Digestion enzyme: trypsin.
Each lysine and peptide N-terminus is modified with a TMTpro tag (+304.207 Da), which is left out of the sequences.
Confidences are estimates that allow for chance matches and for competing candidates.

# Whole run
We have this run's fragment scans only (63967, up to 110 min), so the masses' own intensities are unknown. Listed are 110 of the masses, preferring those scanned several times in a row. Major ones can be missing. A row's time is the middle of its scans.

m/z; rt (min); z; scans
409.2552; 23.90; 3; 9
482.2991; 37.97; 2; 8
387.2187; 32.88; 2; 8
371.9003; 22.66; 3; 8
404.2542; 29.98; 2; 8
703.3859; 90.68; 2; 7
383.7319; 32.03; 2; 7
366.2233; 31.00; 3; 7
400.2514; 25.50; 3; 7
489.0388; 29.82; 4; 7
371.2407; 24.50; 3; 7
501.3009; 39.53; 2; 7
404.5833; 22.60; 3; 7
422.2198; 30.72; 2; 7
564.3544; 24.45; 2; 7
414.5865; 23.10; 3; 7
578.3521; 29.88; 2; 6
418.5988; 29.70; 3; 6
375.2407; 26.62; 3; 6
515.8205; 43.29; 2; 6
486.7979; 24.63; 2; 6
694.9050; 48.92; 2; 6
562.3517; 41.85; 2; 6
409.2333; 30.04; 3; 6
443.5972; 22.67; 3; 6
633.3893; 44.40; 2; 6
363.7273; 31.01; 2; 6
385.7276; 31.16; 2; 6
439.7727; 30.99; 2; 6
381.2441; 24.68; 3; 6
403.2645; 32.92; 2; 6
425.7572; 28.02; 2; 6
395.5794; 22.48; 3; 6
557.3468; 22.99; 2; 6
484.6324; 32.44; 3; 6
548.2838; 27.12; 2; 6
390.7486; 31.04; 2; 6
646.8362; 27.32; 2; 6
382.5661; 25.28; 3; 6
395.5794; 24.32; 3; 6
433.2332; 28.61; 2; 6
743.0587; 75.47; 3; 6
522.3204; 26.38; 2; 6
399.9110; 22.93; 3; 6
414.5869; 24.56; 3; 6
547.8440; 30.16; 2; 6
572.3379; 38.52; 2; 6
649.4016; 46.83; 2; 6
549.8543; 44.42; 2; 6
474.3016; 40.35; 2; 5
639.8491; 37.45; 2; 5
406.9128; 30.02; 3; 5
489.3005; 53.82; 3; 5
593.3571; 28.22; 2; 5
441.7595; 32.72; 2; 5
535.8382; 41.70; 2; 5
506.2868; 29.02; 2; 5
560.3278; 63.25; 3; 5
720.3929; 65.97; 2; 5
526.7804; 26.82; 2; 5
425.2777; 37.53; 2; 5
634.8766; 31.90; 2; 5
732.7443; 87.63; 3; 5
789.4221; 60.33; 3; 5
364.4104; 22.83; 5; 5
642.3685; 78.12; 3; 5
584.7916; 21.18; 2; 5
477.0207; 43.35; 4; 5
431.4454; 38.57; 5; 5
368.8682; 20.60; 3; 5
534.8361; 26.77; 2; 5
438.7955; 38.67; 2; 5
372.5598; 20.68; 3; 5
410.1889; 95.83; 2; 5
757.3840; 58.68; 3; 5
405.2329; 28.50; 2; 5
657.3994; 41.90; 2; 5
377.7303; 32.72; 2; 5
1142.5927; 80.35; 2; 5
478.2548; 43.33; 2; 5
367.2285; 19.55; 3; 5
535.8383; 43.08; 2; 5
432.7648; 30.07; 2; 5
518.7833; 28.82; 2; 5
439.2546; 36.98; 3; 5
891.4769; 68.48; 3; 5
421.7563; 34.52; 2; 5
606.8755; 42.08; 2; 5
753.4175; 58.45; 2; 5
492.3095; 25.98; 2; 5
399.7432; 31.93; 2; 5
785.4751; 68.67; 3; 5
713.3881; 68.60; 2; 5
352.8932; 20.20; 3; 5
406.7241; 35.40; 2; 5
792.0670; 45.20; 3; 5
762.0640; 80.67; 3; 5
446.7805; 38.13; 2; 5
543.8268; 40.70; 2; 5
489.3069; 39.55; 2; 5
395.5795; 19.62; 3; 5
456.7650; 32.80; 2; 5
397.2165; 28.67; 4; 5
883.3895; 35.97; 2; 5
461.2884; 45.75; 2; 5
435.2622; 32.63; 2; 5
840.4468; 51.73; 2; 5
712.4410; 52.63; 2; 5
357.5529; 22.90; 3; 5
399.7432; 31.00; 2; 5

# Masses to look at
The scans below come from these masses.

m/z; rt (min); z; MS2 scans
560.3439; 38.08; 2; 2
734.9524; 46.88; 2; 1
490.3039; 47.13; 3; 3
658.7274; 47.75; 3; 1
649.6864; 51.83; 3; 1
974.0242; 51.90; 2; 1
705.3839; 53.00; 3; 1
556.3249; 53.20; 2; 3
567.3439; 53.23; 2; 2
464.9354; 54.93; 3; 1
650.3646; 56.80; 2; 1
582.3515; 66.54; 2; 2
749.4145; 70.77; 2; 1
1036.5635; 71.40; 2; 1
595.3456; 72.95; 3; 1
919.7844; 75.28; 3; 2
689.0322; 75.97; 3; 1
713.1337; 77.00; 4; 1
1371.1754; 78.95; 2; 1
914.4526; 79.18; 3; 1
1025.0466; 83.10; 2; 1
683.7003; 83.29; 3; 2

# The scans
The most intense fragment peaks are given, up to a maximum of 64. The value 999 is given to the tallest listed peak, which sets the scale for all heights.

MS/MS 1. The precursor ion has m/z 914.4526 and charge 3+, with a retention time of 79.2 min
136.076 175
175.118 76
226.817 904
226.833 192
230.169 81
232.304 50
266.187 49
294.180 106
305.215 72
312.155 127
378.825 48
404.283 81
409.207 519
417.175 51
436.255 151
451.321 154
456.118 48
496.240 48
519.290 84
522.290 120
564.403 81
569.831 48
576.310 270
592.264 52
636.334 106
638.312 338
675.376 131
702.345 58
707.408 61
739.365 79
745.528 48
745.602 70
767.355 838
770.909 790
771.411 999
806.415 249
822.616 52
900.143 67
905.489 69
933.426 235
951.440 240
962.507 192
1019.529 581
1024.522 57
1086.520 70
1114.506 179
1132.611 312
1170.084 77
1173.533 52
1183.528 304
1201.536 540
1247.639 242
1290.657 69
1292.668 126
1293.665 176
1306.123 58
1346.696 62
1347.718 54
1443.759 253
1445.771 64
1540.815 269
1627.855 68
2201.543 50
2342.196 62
Peak identities: 175.118 y1 +R, 519.290 y5, 576.310 y6 +G, 675.376 y7 +V, 806.415 y8 +M, 905.489 y9 +V, 962.507 y10 +G, 1019.529 y11 +G, 1132.611 y12 +I, 1247.639 y13 +D, 1346.696 y14 +V, 1443.759 y15 +P, 1540.815 y16 +P, 770.909 y16^2, 1627.855 y17 +S, 436.255 b1 +M, 638.312 b3 +SD, 767.355 b4 +E, 951.440 b6 +PS, 1114.506 b7 +Y, 1201.536 b8 +S, 933.426 b6-H2O, 1183.528 b8-H2O, 739.365 a4, 1173.533 a8, 294.180 int PPV, 312.155 int PVD, 409.207 int PPVD, 522.290 int PPVDI, 136.076 Imm-Y, 305.215 whole tag, 771.411 y16^2+i
ID: MSDEPSYSPPVDIGGVMVGGTVSR, 99%

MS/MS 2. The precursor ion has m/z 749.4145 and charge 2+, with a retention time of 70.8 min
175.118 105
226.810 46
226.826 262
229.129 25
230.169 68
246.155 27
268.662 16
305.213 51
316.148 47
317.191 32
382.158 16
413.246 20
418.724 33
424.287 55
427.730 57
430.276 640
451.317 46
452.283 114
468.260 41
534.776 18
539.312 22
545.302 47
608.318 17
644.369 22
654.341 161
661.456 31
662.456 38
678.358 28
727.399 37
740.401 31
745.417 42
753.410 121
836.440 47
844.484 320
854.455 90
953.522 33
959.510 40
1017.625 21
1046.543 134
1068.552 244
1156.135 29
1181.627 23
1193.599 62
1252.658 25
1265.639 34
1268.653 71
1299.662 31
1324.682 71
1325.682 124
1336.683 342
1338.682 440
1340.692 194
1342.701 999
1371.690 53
Peak identities: 175.118 y1 +R, 246.155 y2 +A, 317.191 y3 +A, 430.276 y4 +L, 545.302 y5 +D, 644.369 y6 +V, 745.417 y7 +T, 844.484 y8 +V, 959.510 y9 +D, 1046.543 y10 +S, 452.283 b1 +F, 539.312 b2 +S, 654.341 b3 +D, 753.410 b4 +V, 854.455 b5 +T, 953.522 b6 +V, 1068.552 b7 +D, 1181.627 b8 +L, 1252.658 b9 +A, 229.129 y2-NH3, 413.246 y4-NH3, 727.399 y7-H2O, 836.440 b5-H2O, 424.287 a1, 740.401 precursor-H2O^2, 316.148 int DVT, 305.213 whole tag
ID: FSDVTVDLAAR, 99%

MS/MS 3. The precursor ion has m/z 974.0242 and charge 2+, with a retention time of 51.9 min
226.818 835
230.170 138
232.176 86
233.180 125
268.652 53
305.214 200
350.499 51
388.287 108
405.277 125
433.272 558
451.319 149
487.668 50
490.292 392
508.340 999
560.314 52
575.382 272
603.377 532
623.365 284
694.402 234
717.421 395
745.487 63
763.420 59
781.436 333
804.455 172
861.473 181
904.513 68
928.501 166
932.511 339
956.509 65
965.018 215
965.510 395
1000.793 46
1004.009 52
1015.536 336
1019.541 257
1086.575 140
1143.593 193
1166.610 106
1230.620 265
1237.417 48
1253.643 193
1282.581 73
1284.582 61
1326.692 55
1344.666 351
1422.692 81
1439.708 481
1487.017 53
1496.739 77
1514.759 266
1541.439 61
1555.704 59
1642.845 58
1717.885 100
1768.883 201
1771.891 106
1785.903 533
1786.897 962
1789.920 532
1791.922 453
Peak identities: 451.319 y1 +K, 508.340 y2 +G, 623.365 y3 +D, 694.402 y4 +A, 781.436 y5 +S, 928.501 y6 +F, 1015.536 y7 +S, 1086.575 y8 +A, 1143.593 y9 +G, 1230.620 y10 +S, 1344.666 y11 +N, 1514.759 y13 +GI, 433.272 b1 +Q, 490.292 b2 +G, 603.377 b3 +I, 717.421 b4 +N, 804.455 b5 +S, 861.473 b6 +G, 932.511 b7 +A, 1019.541 b8 +S, 1166.610 b9 +F, 1253.643 b10 +S, 1439.708 b12 +AD, 1496.739 b13 +G, 763.420 y5-H2O, 1422.692 b12-NH3, 405.277 a1, 575.382 a3, 904.513 a7, 965.018 precursor-H2O^2, 965.510 precursor-NH3^2, 305.214 whole tag
ID: QGINSGASFSADGK, 99%

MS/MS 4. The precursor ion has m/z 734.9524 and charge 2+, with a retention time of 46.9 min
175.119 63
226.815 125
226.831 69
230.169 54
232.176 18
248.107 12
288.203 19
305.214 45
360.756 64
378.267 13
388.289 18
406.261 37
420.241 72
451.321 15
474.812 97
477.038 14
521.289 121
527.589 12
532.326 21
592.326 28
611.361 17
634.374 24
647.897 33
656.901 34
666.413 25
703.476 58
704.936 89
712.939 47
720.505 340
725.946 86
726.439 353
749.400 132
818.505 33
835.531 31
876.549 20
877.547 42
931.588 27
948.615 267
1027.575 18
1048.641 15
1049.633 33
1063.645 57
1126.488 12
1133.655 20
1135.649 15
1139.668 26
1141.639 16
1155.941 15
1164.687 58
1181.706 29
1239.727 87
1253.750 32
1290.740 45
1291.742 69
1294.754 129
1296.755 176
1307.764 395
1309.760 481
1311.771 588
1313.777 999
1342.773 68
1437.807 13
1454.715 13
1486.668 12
Peak identities: 175.119 y1 +R, 288.203 y2 +I, 720.505 y3 +K, 835.531 y4 +D, 948.615 y5 +I, 474.812 y5^2, 1063.645 y6 +D, 532.326 y6^2, 406.261 b1 +T, 521.289 b2 +D, 634.374 b3 +I, 749.400 b4 +D, 1181.706 b5 +K, 647.897 b6^2 +I, 703.476 y3-NH3, 818.505 y4-NH3, 931.588 y5-NH3, 378.267 a1, 725.946 precursor-H2O^2, 726.439 precursor-NH3^2, 305.214 whole tag
ID: TDIDKIR, 99%

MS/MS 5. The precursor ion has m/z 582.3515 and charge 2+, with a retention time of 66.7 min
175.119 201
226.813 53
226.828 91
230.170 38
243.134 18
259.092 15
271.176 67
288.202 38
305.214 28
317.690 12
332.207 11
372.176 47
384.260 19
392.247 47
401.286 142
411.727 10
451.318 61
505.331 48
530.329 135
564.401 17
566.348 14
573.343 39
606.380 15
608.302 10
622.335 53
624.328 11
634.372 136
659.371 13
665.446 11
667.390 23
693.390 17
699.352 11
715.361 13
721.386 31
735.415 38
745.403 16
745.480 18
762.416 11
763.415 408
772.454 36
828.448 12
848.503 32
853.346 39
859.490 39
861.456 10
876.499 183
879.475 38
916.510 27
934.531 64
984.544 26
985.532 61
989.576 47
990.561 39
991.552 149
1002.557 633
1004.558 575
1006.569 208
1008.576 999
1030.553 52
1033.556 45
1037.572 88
Peak identities: 175.119 y1 +R, 288.202 y2 +I, 401.286 y3 +I, 530.329 y4 +E, 659.371 y5 +E, 772.454 y6 +L, 392.247 b1 +S, 505.331 b2 +L, 634.372 b3 +E, 763.415 b4 +E, 876.499 b5 +I, 989.576 b6 +I, 271.176 y2-NH3, 384.260 y3-NH3, 745.403 b4-H2O, 606.380 a3, 735.415 a4, 848.503 a5, 573.343 precursor-H2O^2, 372.176 int LEE, 305.214 whole tag
ID: SLEEIIR, 50% or SLEELIR, 50%

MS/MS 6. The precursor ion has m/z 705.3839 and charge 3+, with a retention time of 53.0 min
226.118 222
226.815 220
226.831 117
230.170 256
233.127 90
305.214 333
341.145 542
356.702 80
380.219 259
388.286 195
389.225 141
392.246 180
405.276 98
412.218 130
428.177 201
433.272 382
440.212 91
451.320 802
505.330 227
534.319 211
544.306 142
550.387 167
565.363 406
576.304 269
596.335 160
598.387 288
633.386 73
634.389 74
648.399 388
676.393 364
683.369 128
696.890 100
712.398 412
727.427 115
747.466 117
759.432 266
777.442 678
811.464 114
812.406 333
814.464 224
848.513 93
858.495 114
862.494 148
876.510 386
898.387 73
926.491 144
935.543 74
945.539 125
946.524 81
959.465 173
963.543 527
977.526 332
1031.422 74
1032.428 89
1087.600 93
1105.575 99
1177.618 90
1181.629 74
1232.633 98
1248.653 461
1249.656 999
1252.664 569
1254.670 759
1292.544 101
Peak identities: 451.320 y1 +K, 565.363 y2 +N, 712.398 y3 +M(ox), 356.702 y3^2, 811.464 y4 +V, 926.491 y5 +D, 576.304 y7^2 +PQ, 392.246 b1 +S, 505.330 b2 +I, 676.393 b4 +GN, 777.442 b5 +T, 876.510 b6 +V, 963.543 b7 +S, 747.466 y4-CH4SO, 862.494 y5-CH4SO, 1087.600 y7-CH4SO, 544.306 y7-CH4SO^2, 759.432 b5-H2O, 858.495 b6-H2O, 945.539 b7-H2O, 946.524 b7-NH3, 648.399 a4, 848.513 a6, 935.543 a7, 341.145 int PQD, 412.218 int VSPQ, 428.177 int SPQD, 440.212 int PQDV, 305.214 whole tag
ID: SIGNTVSPQDVM(ox)NK, 99%

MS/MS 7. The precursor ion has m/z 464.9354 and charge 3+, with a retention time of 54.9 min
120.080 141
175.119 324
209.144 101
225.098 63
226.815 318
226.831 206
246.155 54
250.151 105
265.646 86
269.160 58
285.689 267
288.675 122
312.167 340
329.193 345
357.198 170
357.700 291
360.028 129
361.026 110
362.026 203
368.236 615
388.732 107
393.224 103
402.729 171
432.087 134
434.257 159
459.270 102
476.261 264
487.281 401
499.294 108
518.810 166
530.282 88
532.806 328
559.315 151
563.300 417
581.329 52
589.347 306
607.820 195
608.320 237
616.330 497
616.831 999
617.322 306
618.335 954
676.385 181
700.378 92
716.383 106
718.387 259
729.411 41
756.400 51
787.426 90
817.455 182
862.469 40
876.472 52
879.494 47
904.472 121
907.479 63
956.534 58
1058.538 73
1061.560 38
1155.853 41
Peak identities: 175.119 y1 +R, 329.193 y3 +PG, 476.261 y4 +F, 589.347 y5 +L, 718.387 y6 +E, 817.455 y7 +V, 487.281 y8^2 +R, 288.675 b2^2 +DR, 402.729 b4^2 +VE, 459.270 b5^2 +L, 532.806 b6^2 +F, 581.329 b7^2 +P, 312.167 y3-NH3, 700.378 y6-H2O, 956.534 y8-NH3, 559.315 b2-NH3, 787.426 b4-NH3, 120.080 Imm-F
ID: DRVELFPGR, 99%

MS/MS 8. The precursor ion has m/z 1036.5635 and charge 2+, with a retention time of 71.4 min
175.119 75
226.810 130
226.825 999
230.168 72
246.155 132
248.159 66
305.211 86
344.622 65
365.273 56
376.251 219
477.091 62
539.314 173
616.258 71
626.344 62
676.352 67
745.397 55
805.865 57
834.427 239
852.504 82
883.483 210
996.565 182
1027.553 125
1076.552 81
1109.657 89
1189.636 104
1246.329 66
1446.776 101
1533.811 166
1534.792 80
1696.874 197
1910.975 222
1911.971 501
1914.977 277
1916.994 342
Peak identities: 175.119 y1 +R, 246.155 y2 +A, 834.427 y8, 1076.552 y10 +IE, 1189.636 y11 +L, 1446.776 y14 +GTV, 1533.811 y15 +S, 1696.874 y16 +Y, 376.251 b1 +A, 539.314 b2 +Y, 626.344 b3 +S, 883.483 b6 +GTV, 996.565 b7 +L, 1109.657 b8 +I, 1027.553 precursor-H2O^2, 305.211 whole tag
ID: AYSGTVLIEGTTLSEAR, 99%

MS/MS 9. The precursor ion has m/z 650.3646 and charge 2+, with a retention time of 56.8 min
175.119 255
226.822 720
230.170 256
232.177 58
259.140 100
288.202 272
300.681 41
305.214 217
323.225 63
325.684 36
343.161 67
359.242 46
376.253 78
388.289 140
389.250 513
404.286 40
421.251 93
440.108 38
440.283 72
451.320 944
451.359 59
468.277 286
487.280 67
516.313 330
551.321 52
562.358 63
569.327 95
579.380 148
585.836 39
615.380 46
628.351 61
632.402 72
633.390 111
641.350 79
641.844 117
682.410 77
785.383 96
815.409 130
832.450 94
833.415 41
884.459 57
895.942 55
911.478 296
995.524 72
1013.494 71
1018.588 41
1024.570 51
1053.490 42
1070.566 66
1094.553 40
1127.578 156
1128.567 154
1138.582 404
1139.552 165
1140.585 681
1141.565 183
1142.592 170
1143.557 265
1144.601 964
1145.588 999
Peak identities: 175.119 y1 +R, 389.250 y3 +IT, 832.450 y7, 468.277 b1 +Y, 569.327 b2 +T, 682.410 b3 +I, 911.478 b5 +ND, 1024.570 b6 +I, 259.140 y2-NH3, 440.283 a1, 305.214 whole tag
ID: YTINDITR, 95%

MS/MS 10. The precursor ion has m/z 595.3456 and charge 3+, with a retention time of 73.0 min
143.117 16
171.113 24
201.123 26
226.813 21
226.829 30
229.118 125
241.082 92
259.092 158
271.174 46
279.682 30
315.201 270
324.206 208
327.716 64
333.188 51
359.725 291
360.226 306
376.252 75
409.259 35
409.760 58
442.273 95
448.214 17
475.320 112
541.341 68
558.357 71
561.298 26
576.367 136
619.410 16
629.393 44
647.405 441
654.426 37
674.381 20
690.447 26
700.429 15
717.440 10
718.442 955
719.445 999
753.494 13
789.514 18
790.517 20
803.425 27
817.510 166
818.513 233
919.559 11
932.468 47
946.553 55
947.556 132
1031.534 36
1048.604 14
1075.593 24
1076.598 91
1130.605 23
Peak identities: 333.188 y3 +TGR, 448.214 y4 +D, 561.298 y5 +I, 674.381 y6 +I, 803.425 y7 +E, 932.468 y8 +E, 1031.534 y9 +V, 1130.605 y10 +V, 442.273 b1 +H, 541.341 b2 +V, 271.174 b2^2, 654.426 b3 +I, 327.716 b3^2, 753.494 b4 +V
ID: HVIVVEEIIDTGR, 90%

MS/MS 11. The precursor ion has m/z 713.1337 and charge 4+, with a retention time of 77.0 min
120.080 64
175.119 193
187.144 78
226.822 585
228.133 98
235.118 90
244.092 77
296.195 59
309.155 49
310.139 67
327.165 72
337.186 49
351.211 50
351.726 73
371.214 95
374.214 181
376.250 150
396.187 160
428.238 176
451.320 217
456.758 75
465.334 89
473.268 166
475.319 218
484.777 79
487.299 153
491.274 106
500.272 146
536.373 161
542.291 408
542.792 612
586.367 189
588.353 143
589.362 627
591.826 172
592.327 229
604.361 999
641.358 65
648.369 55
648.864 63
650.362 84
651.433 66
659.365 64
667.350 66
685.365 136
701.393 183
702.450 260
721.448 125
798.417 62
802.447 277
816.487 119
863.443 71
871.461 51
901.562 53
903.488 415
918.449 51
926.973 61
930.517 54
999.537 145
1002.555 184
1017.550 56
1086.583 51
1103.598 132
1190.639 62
Peak identities: 175.119 y1 +R, 374.214 y3 +AQ, 487.299 y4 +I, 586.367 y5 +V, 701.393 y6 +D, 802.447 y7 +T, 903.488 y8 +T, 1190.639 y11 +STV, 376.250 b1 +A, 475.319 b2 +V, 589.362 b3 +N, 702.450 b4 +L, 816.487 b5 +N, 1002.555 b7 +EG, 1103.598 b8 +T, 1086.583 b8-NH3
ID: AVNLNEGTLTLNDSTVTTDVIAQR, 99%

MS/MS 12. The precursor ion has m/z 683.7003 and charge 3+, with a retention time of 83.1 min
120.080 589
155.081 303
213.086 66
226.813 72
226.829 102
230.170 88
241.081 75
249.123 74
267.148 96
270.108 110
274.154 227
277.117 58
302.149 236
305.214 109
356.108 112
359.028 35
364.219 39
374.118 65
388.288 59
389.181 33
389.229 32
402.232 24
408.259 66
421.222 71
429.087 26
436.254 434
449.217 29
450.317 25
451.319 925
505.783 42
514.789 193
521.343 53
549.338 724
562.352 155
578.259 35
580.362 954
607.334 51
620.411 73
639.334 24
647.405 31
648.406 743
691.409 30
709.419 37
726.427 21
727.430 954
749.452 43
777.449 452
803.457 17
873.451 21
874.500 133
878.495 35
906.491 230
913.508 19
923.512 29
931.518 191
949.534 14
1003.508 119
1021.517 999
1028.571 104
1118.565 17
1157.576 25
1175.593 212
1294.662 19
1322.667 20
Peak identities: 451.319 y1 +K, 580.362 y2 +E, 727.430 y3 +F, 364.219 y3^2, 874.500 y4 +F, 931.518 y5 +G, 1028.571 y6 +P, 514.789 y6^2, 436.254 b1 +M, 549.338 b2 +L, 648.406 b3 +V, 777.449 b4 +E, 906.491 b5 +E, 1021.517 b6 +D, 1118.565 b7 +P, 1175.593 b8 +G, 1322.667 b9 +F, 562.352 y2-H2O, 709.419 y3-H2O, 913.508 y5-H2O, 505.783 y6-H2O^2, 1003.508 b6-H2O, 1157.576 b8-H2O, 408.259 a1, 521.343 a2, 620.411 a3, 749.452 a4, 878.495 a5, 1294.662 a9, 155.081 int PG, 213.086 int DP, 249.123 int FE-CO, 270.108 int DPG, 277.117 int FE, 302.149 int PGF, 356.108 int EED-H2O, 374.118 int EED, 449.217 int PGFF, 578.259 int PGFFE, 120.080 Imm-F, 305.214 whole tag
ID: MLVEEDPGFFEK, 99%

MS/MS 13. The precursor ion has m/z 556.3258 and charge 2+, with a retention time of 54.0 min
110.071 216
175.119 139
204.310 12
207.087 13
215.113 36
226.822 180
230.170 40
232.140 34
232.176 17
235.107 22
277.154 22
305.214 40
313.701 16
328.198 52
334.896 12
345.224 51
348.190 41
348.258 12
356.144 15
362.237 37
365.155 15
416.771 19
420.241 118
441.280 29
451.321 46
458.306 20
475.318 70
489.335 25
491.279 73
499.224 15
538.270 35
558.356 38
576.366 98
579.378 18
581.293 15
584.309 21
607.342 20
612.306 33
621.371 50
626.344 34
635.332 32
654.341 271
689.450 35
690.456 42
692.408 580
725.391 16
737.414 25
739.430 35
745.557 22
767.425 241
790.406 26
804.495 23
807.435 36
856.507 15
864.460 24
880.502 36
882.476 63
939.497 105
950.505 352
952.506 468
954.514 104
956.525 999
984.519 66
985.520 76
Peak identities: 175.119 y1 +R, 232.140 y2 +G, 345.224 y3 +I, 458.306 y4 +L, 621.371 y5 +Y, 692.408 y6 +A, 420.241 b1 +D, 491.279 b2 +A, 654.341 b3 +Y, 767.425 b4 +L, 880.502 b5 +I, 215.113 y2-NH3, 328.198 y3-NH3, 441.280 y4-NH3, 626.344 a3, 739.430 a4, 348.190 int AYL, 305.214 whole tag
ID: DAYLIGR, 99%

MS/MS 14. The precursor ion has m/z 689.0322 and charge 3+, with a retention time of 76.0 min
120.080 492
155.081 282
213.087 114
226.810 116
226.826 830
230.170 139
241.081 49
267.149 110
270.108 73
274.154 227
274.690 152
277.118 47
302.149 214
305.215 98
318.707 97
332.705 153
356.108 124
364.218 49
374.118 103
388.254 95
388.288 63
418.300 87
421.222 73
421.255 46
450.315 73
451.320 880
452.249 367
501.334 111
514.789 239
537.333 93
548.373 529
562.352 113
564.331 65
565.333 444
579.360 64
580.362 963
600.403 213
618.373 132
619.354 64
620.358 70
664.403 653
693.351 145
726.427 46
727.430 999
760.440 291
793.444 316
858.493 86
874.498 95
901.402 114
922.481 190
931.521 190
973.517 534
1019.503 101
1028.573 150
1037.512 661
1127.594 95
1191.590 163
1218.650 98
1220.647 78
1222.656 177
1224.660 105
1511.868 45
Compared with scan 12, the neutral mass is about 16.00 Da heavier. Recurring here: scan 12's y1, y2, y3, y3^2, y4, y5, y6 and y6^2. Moved by the same mass: scan 12's b1 to 452.249, b2 to 565.333, b3 to 664.403, b4 to 793.444, b5 to 922.481.
Peak identities: 451.320 y1 +K, 580.362 y2 +E, 727.430 y3 +F, 364.218 y3^2, 874.498 y4 +F, 931.521 y5 +G, 1028.573 y6 +P, 514.789 y6^2, 452.249 b1 +M(ox), 565.333 b2 +L, 664.403 b3 +V, 793.444 b4 +E, 922.481 b5 +E, 1037.512 b6 +D, 1191.590 b8 +PG, 562.352 y2-H2O, 501.334 b2-CH4SO, 600.403 b3-CH4SO, 858.493 b5-CH4SO, 973.517 b6-CH4SO, 1019.503 b6-H2O, 1127.594 b8-CH4SO, 537.333 a2, 155.081 int PG, 213.087 int DP, 270.108 int DPG, 277.118 int FE, 302.149 int PGF, 356.108 int EED-H2O, 374.118 int EED, 120.080 Imm-F, 305.215 whole tag
ID: M(ox)LVEEDPGFFEK, 99%

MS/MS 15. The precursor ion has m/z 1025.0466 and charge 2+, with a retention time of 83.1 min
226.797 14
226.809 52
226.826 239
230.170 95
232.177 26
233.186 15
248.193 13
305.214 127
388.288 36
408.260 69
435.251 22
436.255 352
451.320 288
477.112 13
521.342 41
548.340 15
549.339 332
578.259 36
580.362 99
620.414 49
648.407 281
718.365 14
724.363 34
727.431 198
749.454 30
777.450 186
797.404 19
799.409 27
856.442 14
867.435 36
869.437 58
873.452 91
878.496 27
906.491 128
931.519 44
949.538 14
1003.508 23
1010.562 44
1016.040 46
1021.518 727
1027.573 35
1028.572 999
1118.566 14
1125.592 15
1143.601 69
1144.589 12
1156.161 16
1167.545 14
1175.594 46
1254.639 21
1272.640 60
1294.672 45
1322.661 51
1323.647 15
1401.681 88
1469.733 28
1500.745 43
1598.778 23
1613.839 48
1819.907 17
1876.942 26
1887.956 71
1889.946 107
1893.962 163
Same neutral mass as scan 12, in a different charge state and at about the same time. Recurring here: that scan's b7, b8, b9, y1, y2, y3, y5 and y6.
Peak identities: 451.320 y1 +K, 580.362 y2 +E, 727.431 y3 +F, 931.519 y5 +GF, 1028.572 y6 +P, 1143.601 y7 +D, 1272.640 y8 +E, 1401.681 y9 +E, 1500.745 y10 +V, 1613.839 y11 +L, 436.255 b1 +M, 549.339 b2 +L, 648.407 b3 +V, 777.450 b4 +E, 906.491 b5 +E, 1021.518 b6 +D, 1118.566 b7 +P, 1175.594 b8 +G, 1322.661 b9 +F, 1469.733 b10 +F, 1598.778 b11 +E, 1010.562 y6-H2O, 1125.592 y7-H2O, 1254.639 y8-H2O, 1003.508 b6-H2O, 408.260 a1, 521.342 a2, 620.414 a3, 749.454 a4, 878.496 a5, 1294.672 a9, 1016.040 precursor-H2O^2, 578.259 int PGFFE, 305.214 whole tag
ID: MLVEEDPGFFEK, 99%

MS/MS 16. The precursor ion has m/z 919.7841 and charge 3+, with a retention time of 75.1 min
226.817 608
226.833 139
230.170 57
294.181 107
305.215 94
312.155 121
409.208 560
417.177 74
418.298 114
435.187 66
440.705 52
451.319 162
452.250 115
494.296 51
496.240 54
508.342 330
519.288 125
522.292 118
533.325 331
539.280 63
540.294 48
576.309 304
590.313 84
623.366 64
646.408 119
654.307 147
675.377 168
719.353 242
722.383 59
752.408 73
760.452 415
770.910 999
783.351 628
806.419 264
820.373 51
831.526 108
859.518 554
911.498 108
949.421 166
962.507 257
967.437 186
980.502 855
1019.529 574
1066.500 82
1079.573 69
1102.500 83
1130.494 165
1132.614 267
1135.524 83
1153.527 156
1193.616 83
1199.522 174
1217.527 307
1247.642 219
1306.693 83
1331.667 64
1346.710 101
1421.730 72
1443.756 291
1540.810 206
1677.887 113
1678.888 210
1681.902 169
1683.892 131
Relative to scan 1, this peptide measures about 15.99 Da heavier. The peaks in common include scan 1's y10, y11, y12, y13, y14, y15, y16 and y16^2. Shifted by that mass: that scan's b1 to 452.250, b3 to 654.307, b4 to 783.351, b6 to 967.437, b7 to 1130.494.
Peak identities: 519.288 y5, 576.309 y6 +G, 675.377 y7 +V, 806.419 y8 +M, 962.507 y10 +GV, 1019.529 y11 +G, 1132.614 y12 +I, 1247.642 y13 +D, 1346.710 y14 +V, 1443.756 y15 +P, 722.383 y15^2, 1540.810 y16 +P, 770.910 y16^2, 452.250 b1 +M(ox), 539.280 b2 +S, 654.307 b3 +D, 783.351 b4 +E, 967.437 b6 +PS, 1130.494 b7 +Y, 1217.527 b8 +S, 590.313 b3-CH4SO, 719.353 b4-CH4SO, 949.421 b6-H2O, 1066.500 b7-CH4SO, 1153.527 b8-CH4SO, 1199.522 b8-H2O, 1102.500 a7, 294.181 int PPV, 312.155 int PVD, 409.208 int PPVD, 435.187 int PSYS, 522.292 int PPVDI, 305.215 whole tag
ID: M(ox)SDEPSYSPPVDIGGVMVGGTVSR, 99%
Further peaks fit a co-eluting peptide: LDLNVPMEDGK/2 at m/z 920.01, with 451.319 y1, 508.342 y2, 533.325 b2, 623.366 y3, 646.408 b3, 752.408 y4, 760.452 b4, 859.518 b5, 980.502 y6, 1079.573 y7, 1193.616 y8, 1306.693 y9, 1421.730 y10

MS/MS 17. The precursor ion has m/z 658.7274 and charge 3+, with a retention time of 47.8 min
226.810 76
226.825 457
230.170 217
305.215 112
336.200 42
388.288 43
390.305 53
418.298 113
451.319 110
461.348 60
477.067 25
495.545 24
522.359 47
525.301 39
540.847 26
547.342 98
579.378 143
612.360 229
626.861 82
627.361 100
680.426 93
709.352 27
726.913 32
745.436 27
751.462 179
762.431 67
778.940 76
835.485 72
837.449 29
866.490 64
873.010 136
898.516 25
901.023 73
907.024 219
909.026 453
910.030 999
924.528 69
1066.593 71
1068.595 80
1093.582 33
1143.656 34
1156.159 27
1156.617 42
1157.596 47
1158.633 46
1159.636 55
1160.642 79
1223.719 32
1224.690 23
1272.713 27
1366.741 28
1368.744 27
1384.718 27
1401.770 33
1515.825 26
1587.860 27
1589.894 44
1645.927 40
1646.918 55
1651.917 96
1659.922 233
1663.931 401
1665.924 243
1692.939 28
Peak identities: 451.319 y1 +K, 522.359 y2 +A, 579.378 y3 +G, 680.426 y4 +T, 751.462 y5 +A, 866.490 y6 +D, 778.940 y9^2 +EEK, 418.298 b1 +L, 547.342 b2 +E, 1223.719 b5 +EKD, 612.360 b5^2, 726.913 b8^2 +ATG, 762.431 b9^2 +A, 390.305 a1, 305.215 whole tag
ID: LEEKDATGAK, 99%

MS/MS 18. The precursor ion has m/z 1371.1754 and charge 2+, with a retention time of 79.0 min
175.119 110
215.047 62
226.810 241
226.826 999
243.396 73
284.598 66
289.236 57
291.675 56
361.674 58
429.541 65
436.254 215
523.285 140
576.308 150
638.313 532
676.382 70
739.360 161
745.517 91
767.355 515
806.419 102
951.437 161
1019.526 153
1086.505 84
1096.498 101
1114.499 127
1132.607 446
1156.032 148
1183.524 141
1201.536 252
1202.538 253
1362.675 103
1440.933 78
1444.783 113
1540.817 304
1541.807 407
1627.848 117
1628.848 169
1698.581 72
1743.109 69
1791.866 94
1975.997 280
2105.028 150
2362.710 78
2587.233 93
The same neutral mass as scan 1, at another charge and at about the same time. The peaks in common include scan 1's b8, y1, y6, y8, y11, y12, y16 and y17.
Peak identities: 175.119 y1 +R, 576.308 y6, 806.419 y8 +MV, 1019.526 y11 +GGV, 1132.607 y12 +I, 1540.817 y16, 1627.848 y17 +S, 436.254 b1 +M, 523.285 b2 +S, 638.313 b3 +D, 767.355 b4 +E, 951.437 b6 +PS, 1114.499 b7 +Y, 1201.536 b8 +S, 1096.498 b7-H2O, 1183.524 b8-H2O, 739.360 a4, 1086.505 a7, 1362.675 precursor-NH3^2, 1202.538 b8+i, 1541.807 y16+i, 1628.848 y17+i
ID: MSDEPSYSPPVDIGGVMVGGTVSR, 99%

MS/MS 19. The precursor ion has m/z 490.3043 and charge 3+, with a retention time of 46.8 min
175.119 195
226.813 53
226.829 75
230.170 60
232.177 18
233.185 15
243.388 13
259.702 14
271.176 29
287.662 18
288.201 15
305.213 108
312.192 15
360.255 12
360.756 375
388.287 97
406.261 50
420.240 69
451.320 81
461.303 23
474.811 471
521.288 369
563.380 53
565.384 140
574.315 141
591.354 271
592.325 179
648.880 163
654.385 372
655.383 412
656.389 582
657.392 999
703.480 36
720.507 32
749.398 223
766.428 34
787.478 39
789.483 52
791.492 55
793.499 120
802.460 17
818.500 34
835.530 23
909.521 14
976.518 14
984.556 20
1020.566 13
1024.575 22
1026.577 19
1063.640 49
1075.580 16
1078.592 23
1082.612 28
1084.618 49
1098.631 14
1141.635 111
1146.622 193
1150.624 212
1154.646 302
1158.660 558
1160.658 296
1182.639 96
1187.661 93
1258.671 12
Same neutral mass as scan 4, at another charge and at about the same time. The peaks in common include scan 4's b2, b4, y1, y2, y3, y4, y5^2 and y6.
Peak identities: 175.119 y1 +R, 288.201 y2 +I, 720.507 y3 +K, 360.756 y3^2, 835.530 y4 +D, 474.811 y5^2 +I, 1063.640 y6 +D, 406.261 b1 +T, 521.288 b2 +D, 749.398 b4 +ID, 591.354 b5^2 +K, 271.176 y2-NH3, 703.480 y3-NH3, 818.500 y4-NH3, 305.213 whole tag
ID: TDIDKIR, 99%

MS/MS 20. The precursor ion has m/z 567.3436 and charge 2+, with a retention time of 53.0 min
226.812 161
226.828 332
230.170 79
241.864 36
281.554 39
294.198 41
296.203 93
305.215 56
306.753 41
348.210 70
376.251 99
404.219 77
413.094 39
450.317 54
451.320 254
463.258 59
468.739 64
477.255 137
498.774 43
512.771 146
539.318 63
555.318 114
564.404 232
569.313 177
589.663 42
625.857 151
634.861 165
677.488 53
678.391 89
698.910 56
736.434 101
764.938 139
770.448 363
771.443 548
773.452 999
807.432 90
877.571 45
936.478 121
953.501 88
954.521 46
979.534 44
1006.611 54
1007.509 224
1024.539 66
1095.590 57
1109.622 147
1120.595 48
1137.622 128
Peak identities: nothing assigned
ID: not identified
Part of the spectrum fits: AYREEAIIK/3 at m/z 567.68, with 451.320 y1, 539.318 b2, 564.404 y2, 677.488 y3, 877.571 y5, 953.501 b5, 1006.611 y6, 1024.539 b6, 1137.622 b7

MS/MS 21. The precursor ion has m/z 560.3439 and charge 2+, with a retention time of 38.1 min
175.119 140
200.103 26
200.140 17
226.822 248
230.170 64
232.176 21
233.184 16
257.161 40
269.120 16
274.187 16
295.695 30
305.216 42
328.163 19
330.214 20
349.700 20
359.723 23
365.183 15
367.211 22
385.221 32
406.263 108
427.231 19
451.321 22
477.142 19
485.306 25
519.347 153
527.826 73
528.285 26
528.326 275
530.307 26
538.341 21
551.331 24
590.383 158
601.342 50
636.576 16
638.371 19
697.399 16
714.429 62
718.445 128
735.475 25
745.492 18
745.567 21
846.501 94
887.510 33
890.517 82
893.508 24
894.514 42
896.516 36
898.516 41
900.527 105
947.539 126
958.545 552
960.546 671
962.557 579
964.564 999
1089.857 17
Peak identities: 175.119 y1 +R, 274.187 y2 +V, 530.307 y4 +QQ, 601.342 y5 +A, 714.429 y6 +I, 406.263 b1 +T, 519.347 b2 +I, 590.383 b3 +A, 718.445 b4 +Q, 846.501 b5 +Q, 257.161 y2-NH3, 385.221 y3-NH3, 697.399 y6-NH3, 305.216 whole tag
ID: TIAQQVR, 99%

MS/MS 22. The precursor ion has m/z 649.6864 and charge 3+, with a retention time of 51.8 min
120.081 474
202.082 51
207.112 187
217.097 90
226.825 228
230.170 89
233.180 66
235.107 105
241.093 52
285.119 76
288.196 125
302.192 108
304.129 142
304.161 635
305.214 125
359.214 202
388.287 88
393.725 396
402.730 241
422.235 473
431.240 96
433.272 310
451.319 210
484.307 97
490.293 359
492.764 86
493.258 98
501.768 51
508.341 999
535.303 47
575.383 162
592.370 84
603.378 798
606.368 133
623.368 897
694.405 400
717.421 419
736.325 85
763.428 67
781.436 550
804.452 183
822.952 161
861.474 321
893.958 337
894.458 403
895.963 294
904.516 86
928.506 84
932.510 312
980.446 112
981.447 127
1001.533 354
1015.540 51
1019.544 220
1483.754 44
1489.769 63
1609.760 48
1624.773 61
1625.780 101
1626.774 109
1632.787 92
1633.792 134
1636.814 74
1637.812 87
The same neutral mass as scan 3, at another charge and at about the same time. The peaks in common include that scan's b8, y1, y2, y3, y4, y5, y6 and y7.
Peak identities: 451.319 y1 +K, 508.341 y2 +G, 623.368 y3 +D, 694.405 y4 +A, 781.436 y5 +S, 928.506 y6 +F, 1015.540 y7 +S, 433.272 b1 +Q, 490.293 b2 +G, 603.378 b3 +I, 717.421 b4 +N, 804.452 b5 +S, 861.474 b6 +G, 932.510 b7 +A, 1019.544 b8 +S, 763.428 y5-H2O, 1001.533 b8-H2O, 575.383 a3, 904.516 a7, 202.082 int NS, 207.112 int SF-CO, 217.097 int SF-H2O, 235.107 int SF, 120.081 Imm-F, 305.214 whole tag
ID: QGINSGASFSADGK, 99%

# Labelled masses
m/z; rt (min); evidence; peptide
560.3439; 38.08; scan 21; TIAQQVR
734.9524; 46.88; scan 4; TDIDKIR
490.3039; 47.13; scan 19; TDIDKIR
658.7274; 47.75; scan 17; LEEKDATGAK
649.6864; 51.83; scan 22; QGINSGASFSADGK
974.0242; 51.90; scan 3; QGINSGASFSADGK
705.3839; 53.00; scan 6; SIGNTVSPQDVM(ox)NK
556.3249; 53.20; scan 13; DAYLIGR
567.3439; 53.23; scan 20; unassigned
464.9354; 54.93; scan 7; DRVELFPGR
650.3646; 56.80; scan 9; YTINDITR
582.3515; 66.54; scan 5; SLEEIIR (I or L uncertain)
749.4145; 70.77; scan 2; FSDVTVDLAAR
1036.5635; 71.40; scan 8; AYSGTVLIEGTTLSEAR
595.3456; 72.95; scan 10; HVIVVEEIIDTGR
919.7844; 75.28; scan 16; M(ox)SDEPSYSPPVDIGGVMVGGTVSR
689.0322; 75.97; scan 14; M(ox)LVEEDPGFFEK
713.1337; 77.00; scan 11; AVNLNEGTLTLNDSTVTTDVIAQR
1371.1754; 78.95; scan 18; MSDEPSYSPPVDIGGVMVGGTVSR
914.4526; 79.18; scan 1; MSDEPSYSPPVDIGGVMVGGTVSR
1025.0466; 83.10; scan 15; MLVEEDPGFFEK
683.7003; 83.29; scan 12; MLVEEDPGFFEK